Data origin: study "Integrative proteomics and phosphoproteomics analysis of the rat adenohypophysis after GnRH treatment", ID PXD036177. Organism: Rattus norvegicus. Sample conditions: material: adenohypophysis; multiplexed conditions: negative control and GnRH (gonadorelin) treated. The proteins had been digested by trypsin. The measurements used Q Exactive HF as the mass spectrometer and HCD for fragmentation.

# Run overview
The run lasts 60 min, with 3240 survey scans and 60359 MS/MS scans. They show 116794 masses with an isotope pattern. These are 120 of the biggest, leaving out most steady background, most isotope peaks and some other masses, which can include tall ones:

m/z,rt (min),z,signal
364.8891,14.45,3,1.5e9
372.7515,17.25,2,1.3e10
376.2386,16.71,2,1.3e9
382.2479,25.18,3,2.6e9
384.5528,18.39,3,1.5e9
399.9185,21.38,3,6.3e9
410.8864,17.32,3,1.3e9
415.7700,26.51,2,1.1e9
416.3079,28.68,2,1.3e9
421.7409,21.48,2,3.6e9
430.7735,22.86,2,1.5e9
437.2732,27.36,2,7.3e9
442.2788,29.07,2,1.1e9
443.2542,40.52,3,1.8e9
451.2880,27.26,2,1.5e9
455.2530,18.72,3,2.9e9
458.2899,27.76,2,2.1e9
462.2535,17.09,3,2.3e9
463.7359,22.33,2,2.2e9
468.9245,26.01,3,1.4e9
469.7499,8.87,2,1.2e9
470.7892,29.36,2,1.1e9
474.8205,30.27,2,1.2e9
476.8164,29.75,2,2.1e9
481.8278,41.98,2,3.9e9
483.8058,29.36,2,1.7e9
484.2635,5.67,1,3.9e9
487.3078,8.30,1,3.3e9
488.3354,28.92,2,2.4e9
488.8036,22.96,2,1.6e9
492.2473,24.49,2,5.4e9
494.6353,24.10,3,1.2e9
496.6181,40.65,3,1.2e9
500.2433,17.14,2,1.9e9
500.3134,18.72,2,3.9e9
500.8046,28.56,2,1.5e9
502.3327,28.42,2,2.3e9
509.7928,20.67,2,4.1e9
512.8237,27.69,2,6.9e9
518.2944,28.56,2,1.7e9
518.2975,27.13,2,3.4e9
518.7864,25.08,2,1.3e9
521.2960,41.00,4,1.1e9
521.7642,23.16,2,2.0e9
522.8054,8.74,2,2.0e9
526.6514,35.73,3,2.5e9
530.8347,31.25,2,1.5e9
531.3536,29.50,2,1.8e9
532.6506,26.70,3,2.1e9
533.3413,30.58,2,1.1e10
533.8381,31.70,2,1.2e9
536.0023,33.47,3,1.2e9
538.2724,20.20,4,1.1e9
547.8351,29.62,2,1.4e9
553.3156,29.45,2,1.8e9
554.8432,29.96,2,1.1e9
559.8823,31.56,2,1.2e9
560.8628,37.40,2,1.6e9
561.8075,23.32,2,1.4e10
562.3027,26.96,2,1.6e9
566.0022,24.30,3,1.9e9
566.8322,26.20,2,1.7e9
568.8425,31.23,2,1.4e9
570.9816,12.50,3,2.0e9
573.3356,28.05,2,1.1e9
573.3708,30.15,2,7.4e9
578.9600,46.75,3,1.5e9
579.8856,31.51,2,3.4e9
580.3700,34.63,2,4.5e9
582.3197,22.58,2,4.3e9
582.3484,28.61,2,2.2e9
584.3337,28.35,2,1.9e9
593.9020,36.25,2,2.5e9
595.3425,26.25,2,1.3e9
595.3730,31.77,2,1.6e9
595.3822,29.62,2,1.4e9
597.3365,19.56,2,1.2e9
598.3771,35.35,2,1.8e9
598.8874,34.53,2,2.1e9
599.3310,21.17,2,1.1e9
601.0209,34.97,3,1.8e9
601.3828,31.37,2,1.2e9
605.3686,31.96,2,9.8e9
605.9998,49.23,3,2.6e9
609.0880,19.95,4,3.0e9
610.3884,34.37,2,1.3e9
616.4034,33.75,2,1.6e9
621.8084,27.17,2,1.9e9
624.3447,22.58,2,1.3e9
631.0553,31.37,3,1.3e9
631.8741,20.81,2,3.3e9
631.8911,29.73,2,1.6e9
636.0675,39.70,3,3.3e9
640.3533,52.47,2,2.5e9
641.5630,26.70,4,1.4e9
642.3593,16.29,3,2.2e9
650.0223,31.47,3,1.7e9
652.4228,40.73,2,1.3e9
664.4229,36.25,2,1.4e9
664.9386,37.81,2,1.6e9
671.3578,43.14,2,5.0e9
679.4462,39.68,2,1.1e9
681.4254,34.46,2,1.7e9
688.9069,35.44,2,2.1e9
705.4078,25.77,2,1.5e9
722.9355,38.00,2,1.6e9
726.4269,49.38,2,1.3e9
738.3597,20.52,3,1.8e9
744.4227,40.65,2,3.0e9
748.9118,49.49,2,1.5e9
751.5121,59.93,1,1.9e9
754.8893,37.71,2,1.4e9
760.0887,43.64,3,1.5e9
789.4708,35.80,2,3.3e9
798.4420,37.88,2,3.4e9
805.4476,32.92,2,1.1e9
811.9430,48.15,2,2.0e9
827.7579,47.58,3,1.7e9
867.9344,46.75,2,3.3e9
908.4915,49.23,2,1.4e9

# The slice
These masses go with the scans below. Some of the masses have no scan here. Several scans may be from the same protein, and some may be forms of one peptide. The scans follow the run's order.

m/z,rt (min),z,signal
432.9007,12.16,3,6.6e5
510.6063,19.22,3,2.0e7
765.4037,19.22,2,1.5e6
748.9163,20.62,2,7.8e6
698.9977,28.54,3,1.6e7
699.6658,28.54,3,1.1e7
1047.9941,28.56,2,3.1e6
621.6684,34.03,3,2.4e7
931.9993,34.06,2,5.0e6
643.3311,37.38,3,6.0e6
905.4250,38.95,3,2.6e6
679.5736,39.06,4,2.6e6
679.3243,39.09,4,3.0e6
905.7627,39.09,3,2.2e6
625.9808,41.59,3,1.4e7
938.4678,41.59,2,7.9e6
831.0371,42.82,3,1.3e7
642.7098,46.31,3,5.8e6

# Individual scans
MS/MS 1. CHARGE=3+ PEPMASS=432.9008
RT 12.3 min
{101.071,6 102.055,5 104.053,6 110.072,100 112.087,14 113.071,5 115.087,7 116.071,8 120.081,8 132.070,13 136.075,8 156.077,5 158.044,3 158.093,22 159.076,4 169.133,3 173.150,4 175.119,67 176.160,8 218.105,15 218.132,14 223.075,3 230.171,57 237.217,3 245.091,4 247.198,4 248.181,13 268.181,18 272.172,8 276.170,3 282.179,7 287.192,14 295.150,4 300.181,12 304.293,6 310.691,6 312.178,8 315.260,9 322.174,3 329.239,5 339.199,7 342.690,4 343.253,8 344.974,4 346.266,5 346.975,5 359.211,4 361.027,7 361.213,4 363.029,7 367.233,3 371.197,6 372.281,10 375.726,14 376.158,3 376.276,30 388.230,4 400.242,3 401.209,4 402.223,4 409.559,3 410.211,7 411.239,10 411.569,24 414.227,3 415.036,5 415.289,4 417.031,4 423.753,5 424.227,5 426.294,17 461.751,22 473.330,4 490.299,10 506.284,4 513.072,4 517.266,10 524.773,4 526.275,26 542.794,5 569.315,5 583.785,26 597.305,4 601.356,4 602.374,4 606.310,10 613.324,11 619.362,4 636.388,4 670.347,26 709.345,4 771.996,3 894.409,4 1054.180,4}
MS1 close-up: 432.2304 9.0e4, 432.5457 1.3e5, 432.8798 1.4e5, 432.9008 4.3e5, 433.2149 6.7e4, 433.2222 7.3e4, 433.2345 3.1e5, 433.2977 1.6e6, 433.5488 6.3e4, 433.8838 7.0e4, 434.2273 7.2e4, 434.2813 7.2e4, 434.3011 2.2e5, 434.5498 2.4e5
Ions assigned: 175.119 y(1)+; 312.178 y(2)+; 613.324 y(5)+; 670.347 y(6)+; 343.253 b(1)+; 342.690 b(4)++; 371.197 b(5)++; 158.093 y(1)-NH3+; 295.150 y(2)-NH3+; 426.294 b(2)-CH4SO+; 315.260 a(1)+; 411.569 p-CH4SO+++; 104.053 Imm-M; 110.072 Imm-H; 112.087 Imm-R-NH3; 230.171 intact tag
Candidates, best first:
#1 (+229.16)-IM(+15.99)HGGMIHR (0.99)
Protein: Peripheral plasma membrane protein CASK (Cask, Q62915)

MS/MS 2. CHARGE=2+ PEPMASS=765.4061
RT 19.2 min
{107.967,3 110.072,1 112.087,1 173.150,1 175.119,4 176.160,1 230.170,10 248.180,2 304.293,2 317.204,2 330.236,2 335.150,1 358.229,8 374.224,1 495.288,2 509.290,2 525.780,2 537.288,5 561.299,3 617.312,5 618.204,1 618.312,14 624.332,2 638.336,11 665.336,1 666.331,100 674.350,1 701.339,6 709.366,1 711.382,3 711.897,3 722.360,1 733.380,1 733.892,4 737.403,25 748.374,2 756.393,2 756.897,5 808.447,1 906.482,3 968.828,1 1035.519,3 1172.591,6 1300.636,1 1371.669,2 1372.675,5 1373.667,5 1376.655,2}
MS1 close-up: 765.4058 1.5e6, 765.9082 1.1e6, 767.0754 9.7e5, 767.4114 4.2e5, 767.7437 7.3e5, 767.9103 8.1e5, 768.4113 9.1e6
Ions assigned: 175.119 y(1)+; 722.360 y(6)+; 906.482 y(8)+; 1035.519 y(9)+; 1172.591 y(10)+; 358.229 b(1)+; 495.288 b(2)+; 624.332 b(3)+; 808.447 b(5)+; 525.780 b(7)++; 561.299 b(8)++; 330.236 a(1)+; 756.393 p-H2O++; 756.897 p-NH3++; 110.072 Imm-H; 112.087 Imm-R-NH3; 230.170 intact tag
Candidates, best first:
#1 (+229.16)-QHEALNQAFSR (0.99)
Protein: Pappalysin 2 (Pappa2, A0A0G2JU68)

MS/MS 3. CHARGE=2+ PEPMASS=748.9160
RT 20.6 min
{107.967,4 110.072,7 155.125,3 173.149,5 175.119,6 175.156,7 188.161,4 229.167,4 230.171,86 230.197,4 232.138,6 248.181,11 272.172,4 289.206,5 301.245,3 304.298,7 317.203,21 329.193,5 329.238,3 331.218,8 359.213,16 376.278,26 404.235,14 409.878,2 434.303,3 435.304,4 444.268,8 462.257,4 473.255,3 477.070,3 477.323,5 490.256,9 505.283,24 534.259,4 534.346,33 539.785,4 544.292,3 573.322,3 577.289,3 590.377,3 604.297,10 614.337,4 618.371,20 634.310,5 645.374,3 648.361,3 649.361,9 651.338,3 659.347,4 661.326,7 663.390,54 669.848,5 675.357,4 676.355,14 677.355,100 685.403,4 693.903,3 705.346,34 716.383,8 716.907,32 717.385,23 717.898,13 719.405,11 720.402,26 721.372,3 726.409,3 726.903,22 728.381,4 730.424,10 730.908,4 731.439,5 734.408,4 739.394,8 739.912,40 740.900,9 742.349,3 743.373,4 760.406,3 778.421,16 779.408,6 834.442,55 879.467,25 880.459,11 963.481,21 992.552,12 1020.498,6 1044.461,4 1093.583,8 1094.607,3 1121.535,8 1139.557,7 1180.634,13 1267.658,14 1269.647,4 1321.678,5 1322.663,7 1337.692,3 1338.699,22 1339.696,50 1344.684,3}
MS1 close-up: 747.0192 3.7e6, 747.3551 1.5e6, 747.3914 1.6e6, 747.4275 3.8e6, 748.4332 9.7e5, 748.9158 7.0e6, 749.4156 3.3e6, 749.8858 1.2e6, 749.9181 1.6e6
Ions assigned: 376.278 y(1)+; 477.323 y(2)+; 534.346 y(3)+; 663.390 y(4)+; 778.421 y(5)+; 879.467 y(6)+; 992.552 y(7)+; 1093.583 y(8)+; 1180.634 y(9)+; 317.203 b(1)+; 404.235 b(2)+; 505.283 b(3)+; 618.371 b(4)+; 719.405 b(5)+; 834.442 b(6)+; 963.481 b(7)+; 1020.498 b(8)+; 1121.535 b(9)+; 645.374 y(4)-H2O+; 760.406 y(5)-H2O+; 289.206 a(1)+; 739.912 p-H2O++; 230.171 intact tag
Candidates, best first:
#1 (+229.16)-SSTLTDEGTK(+229.16) (0.99)
Protein: AT-rich interaction domain 1A (Arid1a, D4A3E3)

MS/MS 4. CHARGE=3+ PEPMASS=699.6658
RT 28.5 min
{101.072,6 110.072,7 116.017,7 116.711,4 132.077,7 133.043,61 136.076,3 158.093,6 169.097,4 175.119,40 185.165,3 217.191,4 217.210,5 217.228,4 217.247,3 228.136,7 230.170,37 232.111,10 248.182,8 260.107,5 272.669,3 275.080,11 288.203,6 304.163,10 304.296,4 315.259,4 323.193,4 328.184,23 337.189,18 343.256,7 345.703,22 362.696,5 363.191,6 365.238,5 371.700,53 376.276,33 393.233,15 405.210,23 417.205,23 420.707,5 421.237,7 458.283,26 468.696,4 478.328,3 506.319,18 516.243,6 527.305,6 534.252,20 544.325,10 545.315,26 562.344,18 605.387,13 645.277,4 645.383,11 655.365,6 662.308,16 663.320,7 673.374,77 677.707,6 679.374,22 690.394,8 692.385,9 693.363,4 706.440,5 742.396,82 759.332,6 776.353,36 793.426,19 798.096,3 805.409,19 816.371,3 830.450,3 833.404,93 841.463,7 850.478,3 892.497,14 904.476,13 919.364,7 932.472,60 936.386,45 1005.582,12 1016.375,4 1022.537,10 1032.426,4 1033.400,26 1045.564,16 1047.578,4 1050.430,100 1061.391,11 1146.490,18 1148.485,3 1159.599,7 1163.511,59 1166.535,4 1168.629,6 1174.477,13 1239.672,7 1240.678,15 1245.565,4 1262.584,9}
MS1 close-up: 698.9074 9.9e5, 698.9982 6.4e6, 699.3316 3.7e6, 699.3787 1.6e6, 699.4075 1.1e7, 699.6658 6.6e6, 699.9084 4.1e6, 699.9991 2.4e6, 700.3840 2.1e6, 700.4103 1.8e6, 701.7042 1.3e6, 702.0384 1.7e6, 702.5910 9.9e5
Ions assigned: 175.119 y(1)+; 304.163 y(2)+; 405.210 y(3)+; 534.252 y(4)+; 662.308 y(5)+; 776.353 y(6)+; 936.386 y(7)+; 468.696 y(7)++; 1050.430 y(8)+; 1163.511 y(9)+; 1262.584 y(10)+; 343.256 b(1)+; 458.283 b(2)+; 545.315 b(3)+; 673.374 b(4)+; 833.404 b(5)+; 932.472 b(6)+; 1045.564 b(7)+; 1159.599 b(8)+; 158.093 y(1)-NH3+; 516.243 y(4)-H2O+; 759.332 y(6)-NH3+; 919.364 y(7)-NH3+; 1032.426 y(8)-H2O+; 1033.400 y(8)-NH3+; 1146.490 y(9)-NH3+; 1245.565 y(10)-NH3+; 527.305 b(3)-H2O+; 655.365 b(4)-H2O+; 816.371 b(5)-NH3+; 315.259 a(1)+; 645.383 a(4)+; 805.409 a(5)+; 904.476 a(6)+; 228.136 int. LN; 232.111 int. C(+57.02)V-CO; 260.107 int. C(+57.02)V; 275.080 int. NC(+57.02); 101.072 Imm-Q; 133.043 Imm-C(cam); 230.170 intact tag
Candidates, best first:
#1 (+229.16)-LDSQC(+57.02)VLNC(+57.02)NQETER at M+2 (0.99)
Protein: Pappalysin 2 (Pappa2, A0A0G2JU68)

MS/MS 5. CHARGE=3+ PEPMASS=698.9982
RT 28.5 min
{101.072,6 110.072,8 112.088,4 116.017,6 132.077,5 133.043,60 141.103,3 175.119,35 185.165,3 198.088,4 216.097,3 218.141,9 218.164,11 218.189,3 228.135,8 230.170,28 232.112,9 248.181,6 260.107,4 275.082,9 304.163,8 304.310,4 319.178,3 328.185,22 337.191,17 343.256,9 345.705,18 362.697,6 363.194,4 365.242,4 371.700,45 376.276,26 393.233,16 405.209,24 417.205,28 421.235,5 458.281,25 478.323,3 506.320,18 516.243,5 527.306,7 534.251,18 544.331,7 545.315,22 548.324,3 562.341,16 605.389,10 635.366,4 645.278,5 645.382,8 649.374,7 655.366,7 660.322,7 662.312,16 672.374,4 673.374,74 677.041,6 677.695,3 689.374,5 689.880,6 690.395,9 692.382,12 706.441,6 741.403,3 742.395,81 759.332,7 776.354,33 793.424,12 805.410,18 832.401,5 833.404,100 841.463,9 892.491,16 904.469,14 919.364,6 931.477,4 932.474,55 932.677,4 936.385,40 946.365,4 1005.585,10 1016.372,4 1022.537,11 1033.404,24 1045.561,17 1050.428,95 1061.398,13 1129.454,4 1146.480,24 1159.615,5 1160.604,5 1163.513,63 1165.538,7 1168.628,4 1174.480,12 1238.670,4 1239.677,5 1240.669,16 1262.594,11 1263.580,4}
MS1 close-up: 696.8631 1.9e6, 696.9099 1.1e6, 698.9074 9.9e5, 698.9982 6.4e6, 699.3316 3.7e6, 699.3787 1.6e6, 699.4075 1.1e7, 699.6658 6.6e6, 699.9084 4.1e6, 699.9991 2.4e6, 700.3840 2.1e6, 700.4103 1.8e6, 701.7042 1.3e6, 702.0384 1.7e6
Ions assigned: 175.119 y(1)+; 304.163 y(2)+; 405.209 y(3)+; 534.251 y(4)+; 662.312 y(5)+; 776.354 y(6)+; 936.385 y(7)+; 1050.428 y(8)+; 1163.513 y(9)+; 1262.594 y(10)+; 343.256 b(1)+; 458.281 b(2)+; 545.315 b(3)+; 673.374 b(4)+; 833.404 b(5)+; 932.474 b(6)+; 1045.561 b(7)+; 516.243 y(4)-H2O+; 759.332 y(6)-NH3+; 919.364 y(7)-NH3+; 1033.404 y(8)-NH3+; 1146.480 y(9)-NH3+; 527.306 b(3)-H2O+; 655.366 b(4)-H2O+; 645.382 a(4)+; 805.410 a(5)+; 198.088 int. SQ-H2O; 216.097 int. SQ; 228.135 int. LN; 232.112 int. C(+57.02)V-CO; 260.107 int. C(+57.02)V; 275.082 int. NC(+57.02); 101.072 Imm-Q; 112.088 Imm-R-NH3; 133.043 Imm-C(cam); 230.170 intact tag
Candidates, best first:
#1 (+229.16)-LDSQC(+57.02)VLNC(+57.02)NQETER (0.99)
Protein: Pappalysin 2 (Pappa2, A0A0G2JU68)
Probable second peptide in the scan: (+229.16)-YIVTGSGDK(+229.16)/2 at m/z 699.41, with 376.276 y(1)+; 506.320 b(2)+; 548.324 y(3)+; 605.389 b(3)+; 692.382 y(5)+; 793.424 y(6)+; 892.491 y(7)+; 1005.585 y(8)+; 1022.537 b(8)+

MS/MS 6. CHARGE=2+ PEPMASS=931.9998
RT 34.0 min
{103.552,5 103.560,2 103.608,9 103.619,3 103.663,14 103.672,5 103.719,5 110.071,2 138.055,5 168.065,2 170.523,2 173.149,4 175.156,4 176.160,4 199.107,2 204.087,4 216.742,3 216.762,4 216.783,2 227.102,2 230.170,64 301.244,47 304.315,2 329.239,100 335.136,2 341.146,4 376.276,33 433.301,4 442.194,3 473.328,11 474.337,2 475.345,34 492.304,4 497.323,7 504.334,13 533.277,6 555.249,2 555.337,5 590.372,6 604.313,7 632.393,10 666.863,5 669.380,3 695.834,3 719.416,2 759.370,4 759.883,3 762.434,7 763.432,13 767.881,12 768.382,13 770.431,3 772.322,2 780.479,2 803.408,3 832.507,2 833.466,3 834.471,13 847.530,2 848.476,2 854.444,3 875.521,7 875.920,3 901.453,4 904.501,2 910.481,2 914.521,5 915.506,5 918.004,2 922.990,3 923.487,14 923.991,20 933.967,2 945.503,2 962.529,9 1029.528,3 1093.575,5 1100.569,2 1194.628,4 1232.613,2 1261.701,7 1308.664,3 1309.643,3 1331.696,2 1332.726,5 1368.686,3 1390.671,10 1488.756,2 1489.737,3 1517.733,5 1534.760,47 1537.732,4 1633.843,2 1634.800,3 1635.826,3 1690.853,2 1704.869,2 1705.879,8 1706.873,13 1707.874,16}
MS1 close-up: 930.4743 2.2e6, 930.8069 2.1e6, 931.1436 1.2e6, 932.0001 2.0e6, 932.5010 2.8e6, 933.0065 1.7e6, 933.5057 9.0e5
Ions assigned: 376.276 y(1)+; 504.334 y(2)+; 632.393 y(3)+; 763.432 y(4)+; 834.471 y(5)+; 962.529 y(6)+; 1093.575 y(7)+; 1194.628 y(8)+; 1308.664 y(9)+; 1534.760 y(11)+; 767.881 y(11)++; 329.239 b(1)+; 555.337 b(3)+; 669.380 b(4)+; 770.431 b(5)+; 901.453 b(6)+; 1029.528 b(7)+; 1100.569 b(8)+; 945.503 y(6)-NH3+; 1517.733 y(11)-NH3+; 759.370 y(11)-NH3++; 301.244 a(1)+; 922.990 p-H2O++; 923.487 p-NH3++; 199.107 int. PE-CO; 227.102 int. PE; 341.146 int. PEN; 442.194 int. PENT; 230.170 intact tag; 768.382 y(11)++ isotope; 923.991 p-NH3++ isotope
Candidates, best first:
#1 (+229.16)-VPENTMQAMQQK(+229.16) (0.99)
Protein: Alpha-actinin-1 (Actn1, Q9Z1P2)

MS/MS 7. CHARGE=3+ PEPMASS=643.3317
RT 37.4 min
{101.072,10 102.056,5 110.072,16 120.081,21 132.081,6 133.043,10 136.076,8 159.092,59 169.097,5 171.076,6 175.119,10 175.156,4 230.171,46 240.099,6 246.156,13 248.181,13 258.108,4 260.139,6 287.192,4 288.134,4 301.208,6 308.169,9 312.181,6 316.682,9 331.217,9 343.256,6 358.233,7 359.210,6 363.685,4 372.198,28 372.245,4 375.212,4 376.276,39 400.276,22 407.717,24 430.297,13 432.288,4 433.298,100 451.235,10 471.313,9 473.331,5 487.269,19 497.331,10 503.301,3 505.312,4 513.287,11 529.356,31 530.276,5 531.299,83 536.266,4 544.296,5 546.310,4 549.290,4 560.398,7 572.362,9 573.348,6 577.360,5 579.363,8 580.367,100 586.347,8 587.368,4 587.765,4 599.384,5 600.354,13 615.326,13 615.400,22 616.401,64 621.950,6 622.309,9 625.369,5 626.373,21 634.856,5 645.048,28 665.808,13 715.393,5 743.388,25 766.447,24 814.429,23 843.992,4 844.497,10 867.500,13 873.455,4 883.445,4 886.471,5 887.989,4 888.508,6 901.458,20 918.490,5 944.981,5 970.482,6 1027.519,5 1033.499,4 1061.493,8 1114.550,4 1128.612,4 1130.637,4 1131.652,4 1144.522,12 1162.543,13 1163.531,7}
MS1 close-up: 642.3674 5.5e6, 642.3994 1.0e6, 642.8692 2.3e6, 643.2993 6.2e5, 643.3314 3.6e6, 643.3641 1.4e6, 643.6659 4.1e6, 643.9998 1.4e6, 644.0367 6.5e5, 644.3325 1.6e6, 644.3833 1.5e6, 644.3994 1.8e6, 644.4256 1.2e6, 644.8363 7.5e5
Ions assigned: 376.276 y(1)+; 433.298 y(2)+; 580.367 y(3)+; 766.447 y(4)+; 867.500 y(5)+; 1027.519 y(6)+; 1114.550 y(7)+; 358.233 b(1)+; 487.269 b(2)+; 615.326 b(3)+; 743.388 b(4)+; 814.429 b(5)+; 901.458 b(6)+; 1061.493 b(7)+; 1162.543 b(8)+; 375.212 y(4)-NH3++; 883.445 b(6)-H2O+; 1144.522 b(8)-H2O+; 715.393 a(4)+; 1033.499 a(7)+; 101.072 Imm-Q; 102.056 Imm-E; 120.081 Imm-F; 133.043 Imm-C(cam); 159.092 Imm-W; 230.171 intact tag
Candidates, best first:
#1 (+229.16)-QEQQASC(+57.02)TWFGK(+229.16) (0.99)
Protein: Peripheral plasma membrane protein CASK (Cask, Q62915)

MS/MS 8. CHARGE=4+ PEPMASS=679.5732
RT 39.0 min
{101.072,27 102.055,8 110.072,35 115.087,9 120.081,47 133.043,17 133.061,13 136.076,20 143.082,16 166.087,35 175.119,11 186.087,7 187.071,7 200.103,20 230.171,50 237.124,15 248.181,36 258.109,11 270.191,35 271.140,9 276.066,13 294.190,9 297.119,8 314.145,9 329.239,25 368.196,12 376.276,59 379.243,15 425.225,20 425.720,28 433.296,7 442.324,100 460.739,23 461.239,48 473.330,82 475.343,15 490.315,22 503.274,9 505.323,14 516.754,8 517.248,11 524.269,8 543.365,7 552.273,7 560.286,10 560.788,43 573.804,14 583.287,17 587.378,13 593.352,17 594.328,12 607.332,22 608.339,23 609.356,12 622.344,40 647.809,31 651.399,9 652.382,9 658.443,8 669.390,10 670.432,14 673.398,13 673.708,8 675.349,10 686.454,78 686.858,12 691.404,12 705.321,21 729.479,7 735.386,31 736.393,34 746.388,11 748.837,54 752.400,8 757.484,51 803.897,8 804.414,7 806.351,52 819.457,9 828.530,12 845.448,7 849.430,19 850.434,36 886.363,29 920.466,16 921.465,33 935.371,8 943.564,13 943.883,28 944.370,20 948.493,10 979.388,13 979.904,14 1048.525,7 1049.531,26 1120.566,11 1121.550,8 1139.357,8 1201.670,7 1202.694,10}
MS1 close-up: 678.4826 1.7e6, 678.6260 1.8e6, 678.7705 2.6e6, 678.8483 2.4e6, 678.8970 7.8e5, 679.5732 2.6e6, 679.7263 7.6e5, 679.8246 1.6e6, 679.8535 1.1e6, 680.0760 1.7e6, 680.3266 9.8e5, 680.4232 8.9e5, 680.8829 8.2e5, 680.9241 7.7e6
Ions assigned: 376.276 y(1)+; 473.330 y(2)+; 503.274 y(6)++; 583.287 y(7)++; 647.809 y(8)++; 705.321 y(9)++; 748.837 y(10)++; 806.351 y(11)++; 886.363 y(12)++; 943.883 y(13)++; 979.388 y(14)++; 329.239 b(1)+; 442.324 b(2)+; 686.454 b(4)+; 757.484 b(5)+; 828.530 b(6)+; 935.371 y(13)-NH3++; 258.109 int. AAD; 102.055 Imm-E; 120.081 Imm-F; 133.043 Imm-C(cam); 230.171 intact tag
Candidates, best first:
#1 (+229.16)-VIPFAADC(+57.02)DSDEC(+57.02)TC(+57.02)RDPK(+229.16) at M+1 (0.99)
Protein: Pappalysin 2 (Pappa2, A0A0G2JU68)

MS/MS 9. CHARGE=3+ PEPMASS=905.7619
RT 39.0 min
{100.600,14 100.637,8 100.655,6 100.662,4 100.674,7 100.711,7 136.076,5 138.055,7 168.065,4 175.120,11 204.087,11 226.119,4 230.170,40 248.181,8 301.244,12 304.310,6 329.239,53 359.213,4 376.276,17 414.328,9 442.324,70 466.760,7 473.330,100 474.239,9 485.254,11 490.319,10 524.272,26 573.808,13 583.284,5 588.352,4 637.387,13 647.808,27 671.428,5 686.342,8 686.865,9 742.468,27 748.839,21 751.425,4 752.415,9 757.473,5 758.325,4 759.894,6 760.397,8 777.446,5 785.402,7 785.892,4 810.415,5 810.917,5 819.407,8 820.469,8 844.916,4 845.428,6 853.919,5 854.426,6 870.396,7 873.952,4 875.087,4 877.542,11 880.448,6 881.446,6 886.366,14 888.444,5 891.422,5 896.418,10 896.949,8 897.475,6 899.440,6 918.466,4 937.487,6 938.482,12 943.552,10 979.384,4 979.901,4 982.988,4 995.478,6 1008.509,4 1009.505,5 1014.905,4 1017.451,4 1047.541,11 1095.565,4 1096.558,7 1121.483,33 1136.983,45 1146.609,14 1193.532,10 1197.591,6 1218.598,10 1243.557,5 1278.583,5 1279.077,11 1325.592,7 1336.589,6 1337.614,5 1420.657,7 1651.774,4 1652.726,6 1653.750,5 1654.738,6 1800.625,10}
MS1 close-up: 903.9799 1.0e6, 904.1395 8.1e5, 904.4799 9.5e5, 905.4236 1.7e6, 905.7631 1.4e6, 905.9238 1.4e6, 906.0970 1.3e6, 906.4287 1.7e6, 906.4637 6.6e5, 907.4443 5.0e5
Ions assigned: 376.276 y(1)+; 473.330 y(2)+; 588.352 y(3)+; 583.284 y(7)++; 647.808 y(8)++; 748.839 y(10)++; 886.366 y(12)++; 979.384 y(14)++; 1014.905 y(15)++; 1136.983 y(17)++; 758.325 y(17)+++; 1193.532 y(18)++; 329.239 b(1)+; 442.324 b(2)+; 757.473 b(5)+; 943.552 b(7)+; 1218.598 b(9)+; 1420.657 b(11)+; 1121.483 b(17)++; 301.244 a(1)+; 414.328 a(2)+; 899.440 p-H2O+++; 230.170 intact tag
Candidates, best first:
#1 (+229.16)-VIPFAADC(+57.02)DSDEC(+57.02)TC(+57.02)RDPK(+229.16) at M+1 (0.99)
Protein: Pappalysin 2 (Pappa2, A0A0G2JU68)

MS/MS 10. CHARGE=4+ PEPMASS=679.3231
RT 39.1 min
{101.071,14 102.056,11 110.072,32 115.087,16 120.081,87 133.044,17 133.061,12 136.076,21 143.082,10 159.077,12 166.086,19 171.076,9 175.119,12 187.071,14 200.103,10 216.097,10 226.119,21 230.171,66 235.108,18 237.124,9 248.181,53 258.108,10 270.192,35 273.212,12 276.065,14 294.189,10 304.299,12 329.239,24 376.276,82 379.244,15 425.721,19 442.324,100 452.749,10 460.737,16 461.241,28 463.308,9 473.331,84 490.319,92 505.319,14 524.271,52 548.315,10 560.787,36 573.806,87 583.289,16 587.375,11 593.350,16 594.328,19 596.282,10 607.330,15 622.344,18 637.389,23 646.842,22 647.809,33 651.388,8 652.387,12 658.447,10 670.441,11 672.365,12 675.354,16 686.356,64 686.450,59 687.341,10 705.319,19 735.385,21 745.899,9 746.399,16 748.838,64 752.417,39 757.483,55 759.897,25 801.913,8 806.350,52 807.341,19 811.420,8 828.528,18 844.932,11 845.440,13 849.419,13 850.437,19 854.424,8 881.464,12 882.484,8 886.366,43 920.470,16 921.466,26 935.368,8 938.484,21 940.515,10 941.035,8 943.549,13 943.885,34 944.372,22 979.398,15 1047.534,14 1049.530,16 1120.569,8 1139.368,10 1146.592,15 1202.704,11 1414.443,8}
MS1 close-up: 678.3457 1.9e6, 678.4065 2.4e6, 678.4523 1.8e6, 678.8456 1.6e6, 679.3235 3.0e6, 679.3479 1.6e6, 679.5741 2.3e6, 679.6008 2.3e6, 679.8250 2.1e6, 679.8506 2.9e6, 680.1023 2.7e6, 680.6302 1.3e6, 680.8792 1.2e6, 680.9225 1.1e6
Ions assigned: 376.276 y(1)+; 473.331 y(2)+; 452.749 y(5)++; 583.289 y(7)++; 647.809 y(8)++; 705.319 y(9)++; 748.838 y(10)++; 806.350 y(11)++; 886.366 y(12)++; 943.885 y(13)++; 979.398 y(14)++; 329.239 b(1)+; 442.324 b(2)+; 686.450 b(4)+; 757.483 b(5)+; 828.528 b(6)+; 943.549 b(7)+; 935.368 y(13)-NH3++; 658.447 a(4)+; 258.108 int. AAD; 102.056 Imm-E; 120.081 Imm-F; 133.044 Imm-C(cam); 230.171 intact tag
Candidates, best first:
#1 (+229.16)-VIPFAADC(+57.02)DSDEC(+57.02)TC(+57.02)RDPK(+229.16) (0.99)
Protein: Pappalysin 2 (Pappa2, A0A0G2JU68)

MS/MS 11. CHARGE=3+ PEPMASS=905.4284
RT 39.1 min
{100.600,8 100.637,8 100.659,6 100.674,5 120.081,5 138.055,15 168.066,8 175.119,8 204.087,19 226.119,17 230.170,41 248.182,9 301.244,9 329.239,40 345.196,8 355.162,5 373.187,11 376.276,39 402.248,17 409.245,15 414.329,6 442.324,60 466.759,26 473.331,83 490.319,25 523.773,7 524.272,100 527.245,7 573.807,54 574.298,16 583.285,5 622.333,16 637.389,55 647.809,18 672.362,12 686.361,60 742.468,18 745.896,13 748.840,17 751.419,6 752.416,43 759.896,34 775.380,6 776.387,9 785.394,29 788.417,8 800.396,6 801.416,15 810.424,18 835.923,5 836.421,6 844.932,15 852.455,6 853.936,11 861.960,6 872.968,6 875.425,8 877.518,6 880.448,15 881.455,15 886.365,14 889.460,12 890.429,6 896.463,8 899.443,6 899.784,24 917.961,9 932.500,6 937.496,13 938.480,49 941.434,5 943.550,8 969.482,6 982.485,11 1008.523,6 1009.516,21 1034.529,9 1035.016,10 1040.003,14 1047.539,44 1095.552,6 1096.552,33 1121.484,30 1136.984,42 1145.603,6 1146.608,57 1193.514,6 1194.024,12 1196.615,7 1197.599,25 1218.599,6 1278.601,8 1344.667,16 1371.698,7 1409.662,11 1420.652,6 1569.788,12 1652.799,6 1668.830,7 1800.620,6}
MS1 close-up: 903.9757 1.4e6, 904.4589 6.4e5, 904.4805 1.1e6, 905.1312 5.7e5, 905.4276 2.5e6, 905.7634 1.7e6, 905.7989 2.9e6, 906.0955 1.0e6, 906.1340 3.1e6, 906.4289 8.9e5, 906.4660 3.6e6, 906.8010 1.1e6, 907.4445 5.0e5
Same neutral mass as scan 10, in a different charge state and at about the same time. The peaks in common include scan 10's b(2)+, b(7)+, y(1)+, y(2)+, y(7)++, y(8)++, y(10)++ and y(12)++.
Ions assigned: 376.276 y(1)+; 473.331 y(2)+; 583.285 y(7)++; 647.809 y(8)++; 1409.662 y(9)+; 748.840 y(10)++; 886.365 y(12)++; 1136.984 y(17)++; 1193.514 y(18)++; 329.239 b(1)+; 442.324 b(2)+; 943.550 b(7)+; 1218.599 b(9)+; 1420.652 b(11)+; 1121.484 b(17)++; 301.244 a(1)+; 414.329 a(2)+; 120.081 Imm-F; 230.170 intact tag; 1194.024 y(18)++ isotope
Candidates, best first:
#1 (+229.16)-VIPFAADC(+57.02)DSDEC(+57.02)TC(+57.02)RDPK(+229.16) (0.99)
Protein: Pappalysin 2 (Pappa2, A0A0G2JU68)
Probable second peptide in the scan: (+229.16)-DK(+229.16)DDDVPQFTSAGENFNK(+229.16)/3 at m/z 905.46, with 490.319 y(2)+; 637.389 y(3)+; 937.496 y(6)+; 1047.539 b(5)+; 1146.608 b(6)+; 1196.615 y(9)+

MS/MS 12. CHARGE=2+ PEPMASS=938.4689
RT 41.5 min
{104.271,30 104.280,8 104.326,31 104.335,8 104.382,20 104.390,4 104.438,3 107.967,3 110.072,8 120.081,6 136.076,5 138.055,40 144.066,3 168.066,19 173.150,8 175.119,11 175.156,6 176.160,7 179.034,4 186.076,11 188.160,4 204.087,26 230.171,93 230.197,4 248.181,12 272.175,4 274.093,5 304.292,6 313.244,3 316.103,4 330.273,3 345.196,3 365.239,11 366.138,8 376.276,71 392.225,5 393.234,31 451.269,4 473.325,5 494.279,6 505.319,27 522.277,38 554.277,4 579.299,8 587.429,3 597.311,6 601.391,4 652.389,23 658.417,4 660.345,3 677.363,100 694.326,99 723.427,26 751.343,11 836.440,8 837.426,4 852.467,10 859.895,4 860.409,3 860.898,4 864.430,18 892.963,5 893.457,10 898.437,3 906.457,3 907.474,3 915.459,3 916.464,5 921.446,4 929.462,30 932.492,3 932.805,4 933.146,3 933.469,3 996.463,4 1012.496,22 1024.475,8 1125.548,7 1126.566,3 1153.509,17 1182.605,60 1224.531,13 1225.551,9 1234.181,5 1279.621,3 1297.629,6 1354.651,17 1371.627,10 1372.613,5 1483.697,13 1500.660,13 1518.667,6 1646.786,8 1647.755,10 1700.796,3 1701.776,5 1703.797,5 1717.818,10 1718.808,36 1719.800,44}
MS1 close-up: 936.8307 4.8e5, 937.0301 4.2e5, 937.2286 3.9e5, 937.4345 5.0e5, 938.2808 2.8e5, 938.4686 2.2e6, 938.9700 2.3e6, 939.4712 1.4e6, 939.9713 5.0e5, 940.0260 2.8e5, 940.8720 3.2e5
Ions assigned: 376.276 y(1)+; 505.319 y(2)+; 652.389 y(3)+; 723.427 y(4)+; 852.467 y(5)+; 1012.496 y(6)+; 1182.605 y(8)+; 1297.629 y(9)+; 1354.651 y(10)+; 1483.697 y(11)+; 393.234 b(1)+; 522.277 b(2)+; 579.299 b(3)+; 694.326 b(4)+; 751.343 b(5)+; 864.430 b(6)+; 1024.475 b(7)+; 1153.509 b(8)+; 1224.531 b(9)+; 1371.627 b(10)+; 1500.660 b(11)+; 1279.621 y(9)-H2O+; 365.239 a(1)+; 494.279 a(2)+; 836.440 a(6)+; 996.463 a(7)+; 929.462 p-H2O++; 120.081 Imm-F; 136.076 Imm-Y; 230.171 intact tag
Candidates, best first:
#1 (+229.16)-YEGDGIC(+57.02)EAFEK(+229.16) (0.99)
Protein: Pappalysin 2 (Pappa2, A0A0G2JU68)

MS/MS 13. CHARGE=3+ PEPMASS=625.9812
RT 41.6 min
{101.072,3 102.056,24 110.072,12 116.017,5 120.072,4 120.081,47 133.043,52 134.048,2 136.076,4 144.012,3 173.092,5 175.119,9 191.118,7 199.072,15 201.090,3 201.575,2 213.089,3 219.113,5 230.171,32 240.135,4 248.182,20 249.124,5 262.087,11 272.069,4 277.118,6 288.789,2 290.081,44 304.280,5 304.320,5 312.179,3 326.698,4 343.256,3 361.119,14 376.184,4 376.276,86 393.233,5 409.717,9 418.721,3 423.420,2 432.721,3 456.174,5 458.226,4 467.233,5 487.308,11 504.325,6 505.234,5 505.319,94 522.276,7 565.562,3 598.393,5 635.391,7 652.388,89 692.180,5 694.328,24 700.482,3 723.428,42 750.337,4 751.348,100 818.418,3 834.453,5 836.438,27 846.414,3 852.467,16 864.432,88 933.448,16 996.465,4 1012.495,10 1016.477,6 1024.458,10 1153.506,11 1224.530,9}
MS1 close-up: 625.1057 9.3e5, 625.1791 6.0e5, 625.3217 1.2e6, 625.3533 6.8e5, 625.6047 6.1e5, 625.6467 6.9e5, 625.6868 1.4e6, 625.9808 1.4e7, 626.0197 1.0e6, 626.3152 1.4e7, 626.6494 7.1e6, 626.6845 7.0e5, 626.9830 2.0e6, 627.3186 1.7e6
Same neutral mass as scan 12, at another charge and at about the same time. Shared peaks include scan 12's b(7)+, b(8)+, y(1)+, y(2)+, y(3)+, y(4)+, y(5)+ and y(6)+.
Ions assigned: 376.276 y(1)+; 505.319 y(2)+; 652.388 y(3)+; 326.698 y(3)++; 723.428 y(4)+; 852.467 y(5)+; 1012.495 y(6)+; 393.233 b(1)+; 522.276 b(2)+; 694.328 b(4)+; 751.348 b(5)+; 864.432 b(6)+; 1024.458 b(7)+; 1153.506 b(8)+; 487.308 y(2)-H2O+; 834.453 y(5)-H2O+; 846.414 b(6)-H2O+; 836.438 a(6)+; 996.465 a(7)+; 191.118 int. AF-CO; 219.113 int. AF; 249.124 int. FE-CO; 262.087 int. C(+57.02)E-CO; 272.069 int. C(+57.02)E-H2O; 277.118 int. FE; 290.081 int. C(+57.02)E; 361.119 int. C(+57.02)EA; 102.056 Imm-E; 120.081 Imm-F; 133.043 Imm-C(cam); 136.076 Imm-Y; 230.171 intact tag; 134.048 Imm-C(cam) isotope
Candidates, best first:
#1 (+229.16)-YEGDGIC(+57.02)EAFEK(+229.16) (0.99)
Protein: Pappalysin 2 (Pappa2, A0A0G2JU68)

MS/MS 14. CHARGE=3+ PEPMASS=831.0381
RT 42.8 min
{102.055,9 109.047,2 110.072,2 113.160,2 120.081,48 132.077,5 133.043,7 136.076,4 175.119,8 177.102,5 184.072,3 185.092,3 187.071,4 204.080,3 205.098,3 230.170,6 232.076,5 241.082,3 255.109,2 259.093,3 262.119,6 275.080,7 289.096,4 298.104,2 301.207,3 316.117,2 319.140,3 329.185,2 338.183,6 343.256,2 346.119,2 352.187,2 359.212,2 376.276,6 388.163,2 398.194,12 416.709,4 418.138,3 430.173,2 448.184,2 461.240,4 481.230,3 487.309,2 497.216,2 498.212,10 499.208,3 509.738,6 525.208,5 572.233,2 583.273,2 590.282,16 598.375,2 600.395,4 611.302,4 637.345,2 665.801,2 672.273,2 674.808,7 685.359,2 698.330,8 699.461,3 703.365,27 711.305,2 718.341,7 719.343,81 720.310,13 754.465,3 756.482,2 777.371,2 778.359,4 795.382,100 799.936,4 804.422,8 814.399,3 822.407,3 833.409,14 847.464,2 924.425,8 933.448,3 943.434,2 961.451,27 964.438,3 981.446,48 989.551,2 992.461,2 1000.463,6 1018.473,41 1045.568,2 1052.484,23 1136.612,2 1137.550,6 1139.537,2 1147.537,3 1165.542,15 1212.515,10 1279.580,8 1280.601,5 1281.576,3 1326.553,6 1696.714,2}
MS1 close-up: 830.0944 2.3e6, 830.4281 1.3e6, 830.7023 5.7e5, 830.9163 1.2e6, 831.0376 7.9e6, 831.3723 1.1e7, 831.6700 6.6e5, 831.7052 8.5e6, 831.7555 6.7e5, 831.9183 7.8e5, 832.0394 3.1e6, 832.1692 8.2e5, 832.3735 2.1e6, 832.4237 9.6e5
Ions assigned: 175.119 y(1)+; 338.183 y(2)+; 498.212 y(3)+; 611.302 y(4)+; 698.330 y(5)+; 795.382 y(6)+; 398.194 y(6)++; 924.425 y(7)+; 981.446 y(8)+; 1052.484 y(9)+; 1212.515 y(10)+; 1326.553 y(11)+; 301.207 b(1)+; 461.240 b(2)+; 590.282 b(3)+; 703.365 b(4)+; 961.451 b(6)+; 1018.473 b(7)+; 1165.542 b(8)+; 1279.580 b(9)+; 1696.714 b(13)+; 777.371 y(6)-H2O+; 778.359 y(6)-NH3+; 685.359 b(4)-H2O+; 814.399 b(5)-H2O+; 943.434 b(6)-H2O+; 1000.463 b(7)-H2O+; 1147.537 b(8)-H2O+; 1137.550 a(8)+; 177.102 int. GF-CO; 185.092 int. PS; 187.071 int. EG; 204.080 int. C(+57.02)A-CO; 205.098 int. GF; 232.076 int. C(+57.02)A; 241.082 int. EE-H2O; 259.093 int. EE; 262.119 int. FN; 275.080 int. NC(+57.02); 289.096 int. C(+57.02)AG; 319.140 int. GFN; 346.119 int. NC(+57.02)A; 418.138 int. C(+57.02)AGE; 448.184 int. EGFN; 102.055 Imm-E; 120.081 Imm-F; 133.043 Imm-C(cam); 136.076 Imm-Y; 230.170 intact tag
Candidates, best first:
#1 (+229.16)-AC(+57.02)ELEEGFNC(+57.02)AGEPSLC(+57.02)YR (0.99)
Protein: Pappalysin 2 (Pappa2, A0A0G2JU68)

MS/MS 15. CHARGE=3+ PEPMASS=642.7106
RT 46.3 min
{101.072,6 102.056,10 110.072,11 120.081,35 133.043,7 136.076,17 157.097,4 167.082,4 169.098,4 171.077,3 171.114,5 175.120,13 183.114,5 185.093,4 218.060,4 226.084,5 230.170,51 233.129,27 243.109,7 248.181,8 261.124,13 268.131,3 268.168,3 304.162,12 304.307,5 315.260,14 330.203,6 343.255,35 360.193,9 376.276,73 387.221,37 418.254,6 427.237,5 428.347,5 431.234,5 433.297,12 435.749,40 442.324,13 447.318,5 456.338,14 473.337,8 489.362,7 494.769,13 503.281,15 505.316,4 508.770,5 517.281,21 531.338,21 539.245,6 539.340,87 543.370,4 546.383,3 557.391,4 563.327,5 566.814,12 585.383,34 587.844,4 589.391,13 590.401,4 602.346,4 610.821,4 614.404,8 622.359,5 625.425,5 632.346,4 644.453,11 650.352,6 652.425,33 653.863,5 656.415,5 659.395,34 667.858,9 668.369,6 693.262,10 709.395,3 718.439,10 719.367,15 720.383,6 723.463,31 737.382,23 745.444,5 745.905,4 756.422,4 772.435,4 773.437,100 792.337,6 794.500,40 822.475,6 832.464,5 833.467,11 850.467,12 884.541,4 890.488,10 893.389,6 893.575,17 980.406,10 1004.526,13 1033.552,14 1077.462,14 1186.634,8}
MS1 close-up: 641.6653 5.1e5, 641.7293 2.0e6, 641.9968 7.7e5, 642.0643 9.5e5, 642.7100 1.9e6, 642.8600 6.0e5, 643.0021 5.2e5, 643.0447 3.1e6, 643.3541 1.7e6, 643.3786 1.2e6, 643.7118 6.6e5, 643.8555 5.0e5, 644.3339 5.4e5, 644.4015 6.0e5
Ions assigned: 376.276 y(1)+; 539.340 y(2)+; 652.425 y(3)+; 723.463 y(4)+; 794.500 y(5)+; 893.575 y(6)+; 418.254 b(2)+; 531.338 b(3)+; 659.395 b(4)+; 773.437 b(5)+; 1033.552 b(7)+; 756.422 b(5)-NH3+; 1186.634 b(9)-NH3+; 745.444 a(5)+; 360.193 int. PYV; 431.234 int. PYVA; 101.072 Imm-Q; 136.076 Imm-Y; 230.170 intact tag
Candidates, best first:
#1 (+229.16)-STIQNPYVAALYK(+229.16) (0.99)
Protein: Phospholipid phosphatase 3 (Plpp3, P97544)

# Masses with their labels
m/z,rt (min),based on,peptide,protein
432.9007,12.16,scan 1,(+229.16)-IM(+15.99)HGGMIHR,Cask
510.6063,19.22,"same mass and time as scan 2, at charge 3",(+229.16)-QHEALNQAFSR,Pappa2
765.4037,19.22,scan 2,(+229.16)-QHEALNQAFSR,Pappa2
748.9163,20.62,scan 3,(+229.16)-SSTLTDEGTK(+229.16),Arid1a
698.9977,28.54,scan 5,(+229.16)-LDSQC(+57.02)VLNC(+57.02)NQETER,Pappa2
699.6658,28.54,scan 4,(+229.16)-LDSQC(+57.02)VLNC(+57.02)NQETER at M+2,Pappa2
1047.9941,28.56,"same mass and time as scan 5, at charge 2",(+229.16)-LDSQC(+57.02)VLNC(+57.02)NQETER,Pappa2
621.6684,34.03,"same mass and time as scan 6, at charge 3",(+229.16)-VPENTMQAMQQK(+229.16),Actn1
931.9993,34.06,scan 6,(+229.16)-VPENTMQAMQQK(+229.16),Actn1
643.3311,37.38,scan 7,(+229.16)-QEQQASC(+57.02)TWFGK(+229.16),Cask
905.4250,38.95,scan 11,(+229.16)-VIPFAADC(+57.02)DSDEC(+57.02)TC(+57.02)RDPK(+229.16),Pappa2
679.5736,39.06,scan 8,(+229.16)-VIPFAADC(+57.02)DSDEC(+57.02)TC(+57.02)RDPK(+229.16) at M+1,Pappa2
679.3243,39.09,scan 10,(+229.16)-VIPFAADC(+57.02)DSDEC(+57.02)TC(+57.02)RDPK(+229.16),Pappa2
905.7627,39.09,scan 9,(+229.16)-VIPFAADC(+57.02)DSDEC(+57.02)TC(+57.02)RDPK(+229.16) at M+1,Pappa2
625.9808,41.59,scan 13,(+229.16)-YEGDGIC(+57.02)EAFEK(+229.16),Pappa2
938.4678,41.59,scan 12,(+229.16)-YEGDGIC(+57.02)EAFEK(+229.16),Pappa2
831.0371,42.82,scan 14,(+229.16)-AC(+57.02)ELEEGFNC(+57.02)AGEPSLC(+57.02)YR,Pappa2
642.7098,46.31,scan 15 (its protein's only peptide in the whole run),(+229.16)-STIQNPYVAALYK(+229.16),Plpp3 (rests on one peptide)

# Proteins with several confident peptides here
- Scans 1 and 7: 2 peptides of Peripheral plasma membrane protein CASK (Cask, Q62915). These scans cover residues 518-526 and 680-691 of its 909 residues.
- Scans 2, 4, 5, 8, 9, 10, 11, 12, 13 and 14: 5 peptides of Pappalysin 2 (Pappa2, A0A0G2JU68). These scans cover residues 550-560, 1142-1172, 1611-1625 and 1765-1783 of its 1788 residues.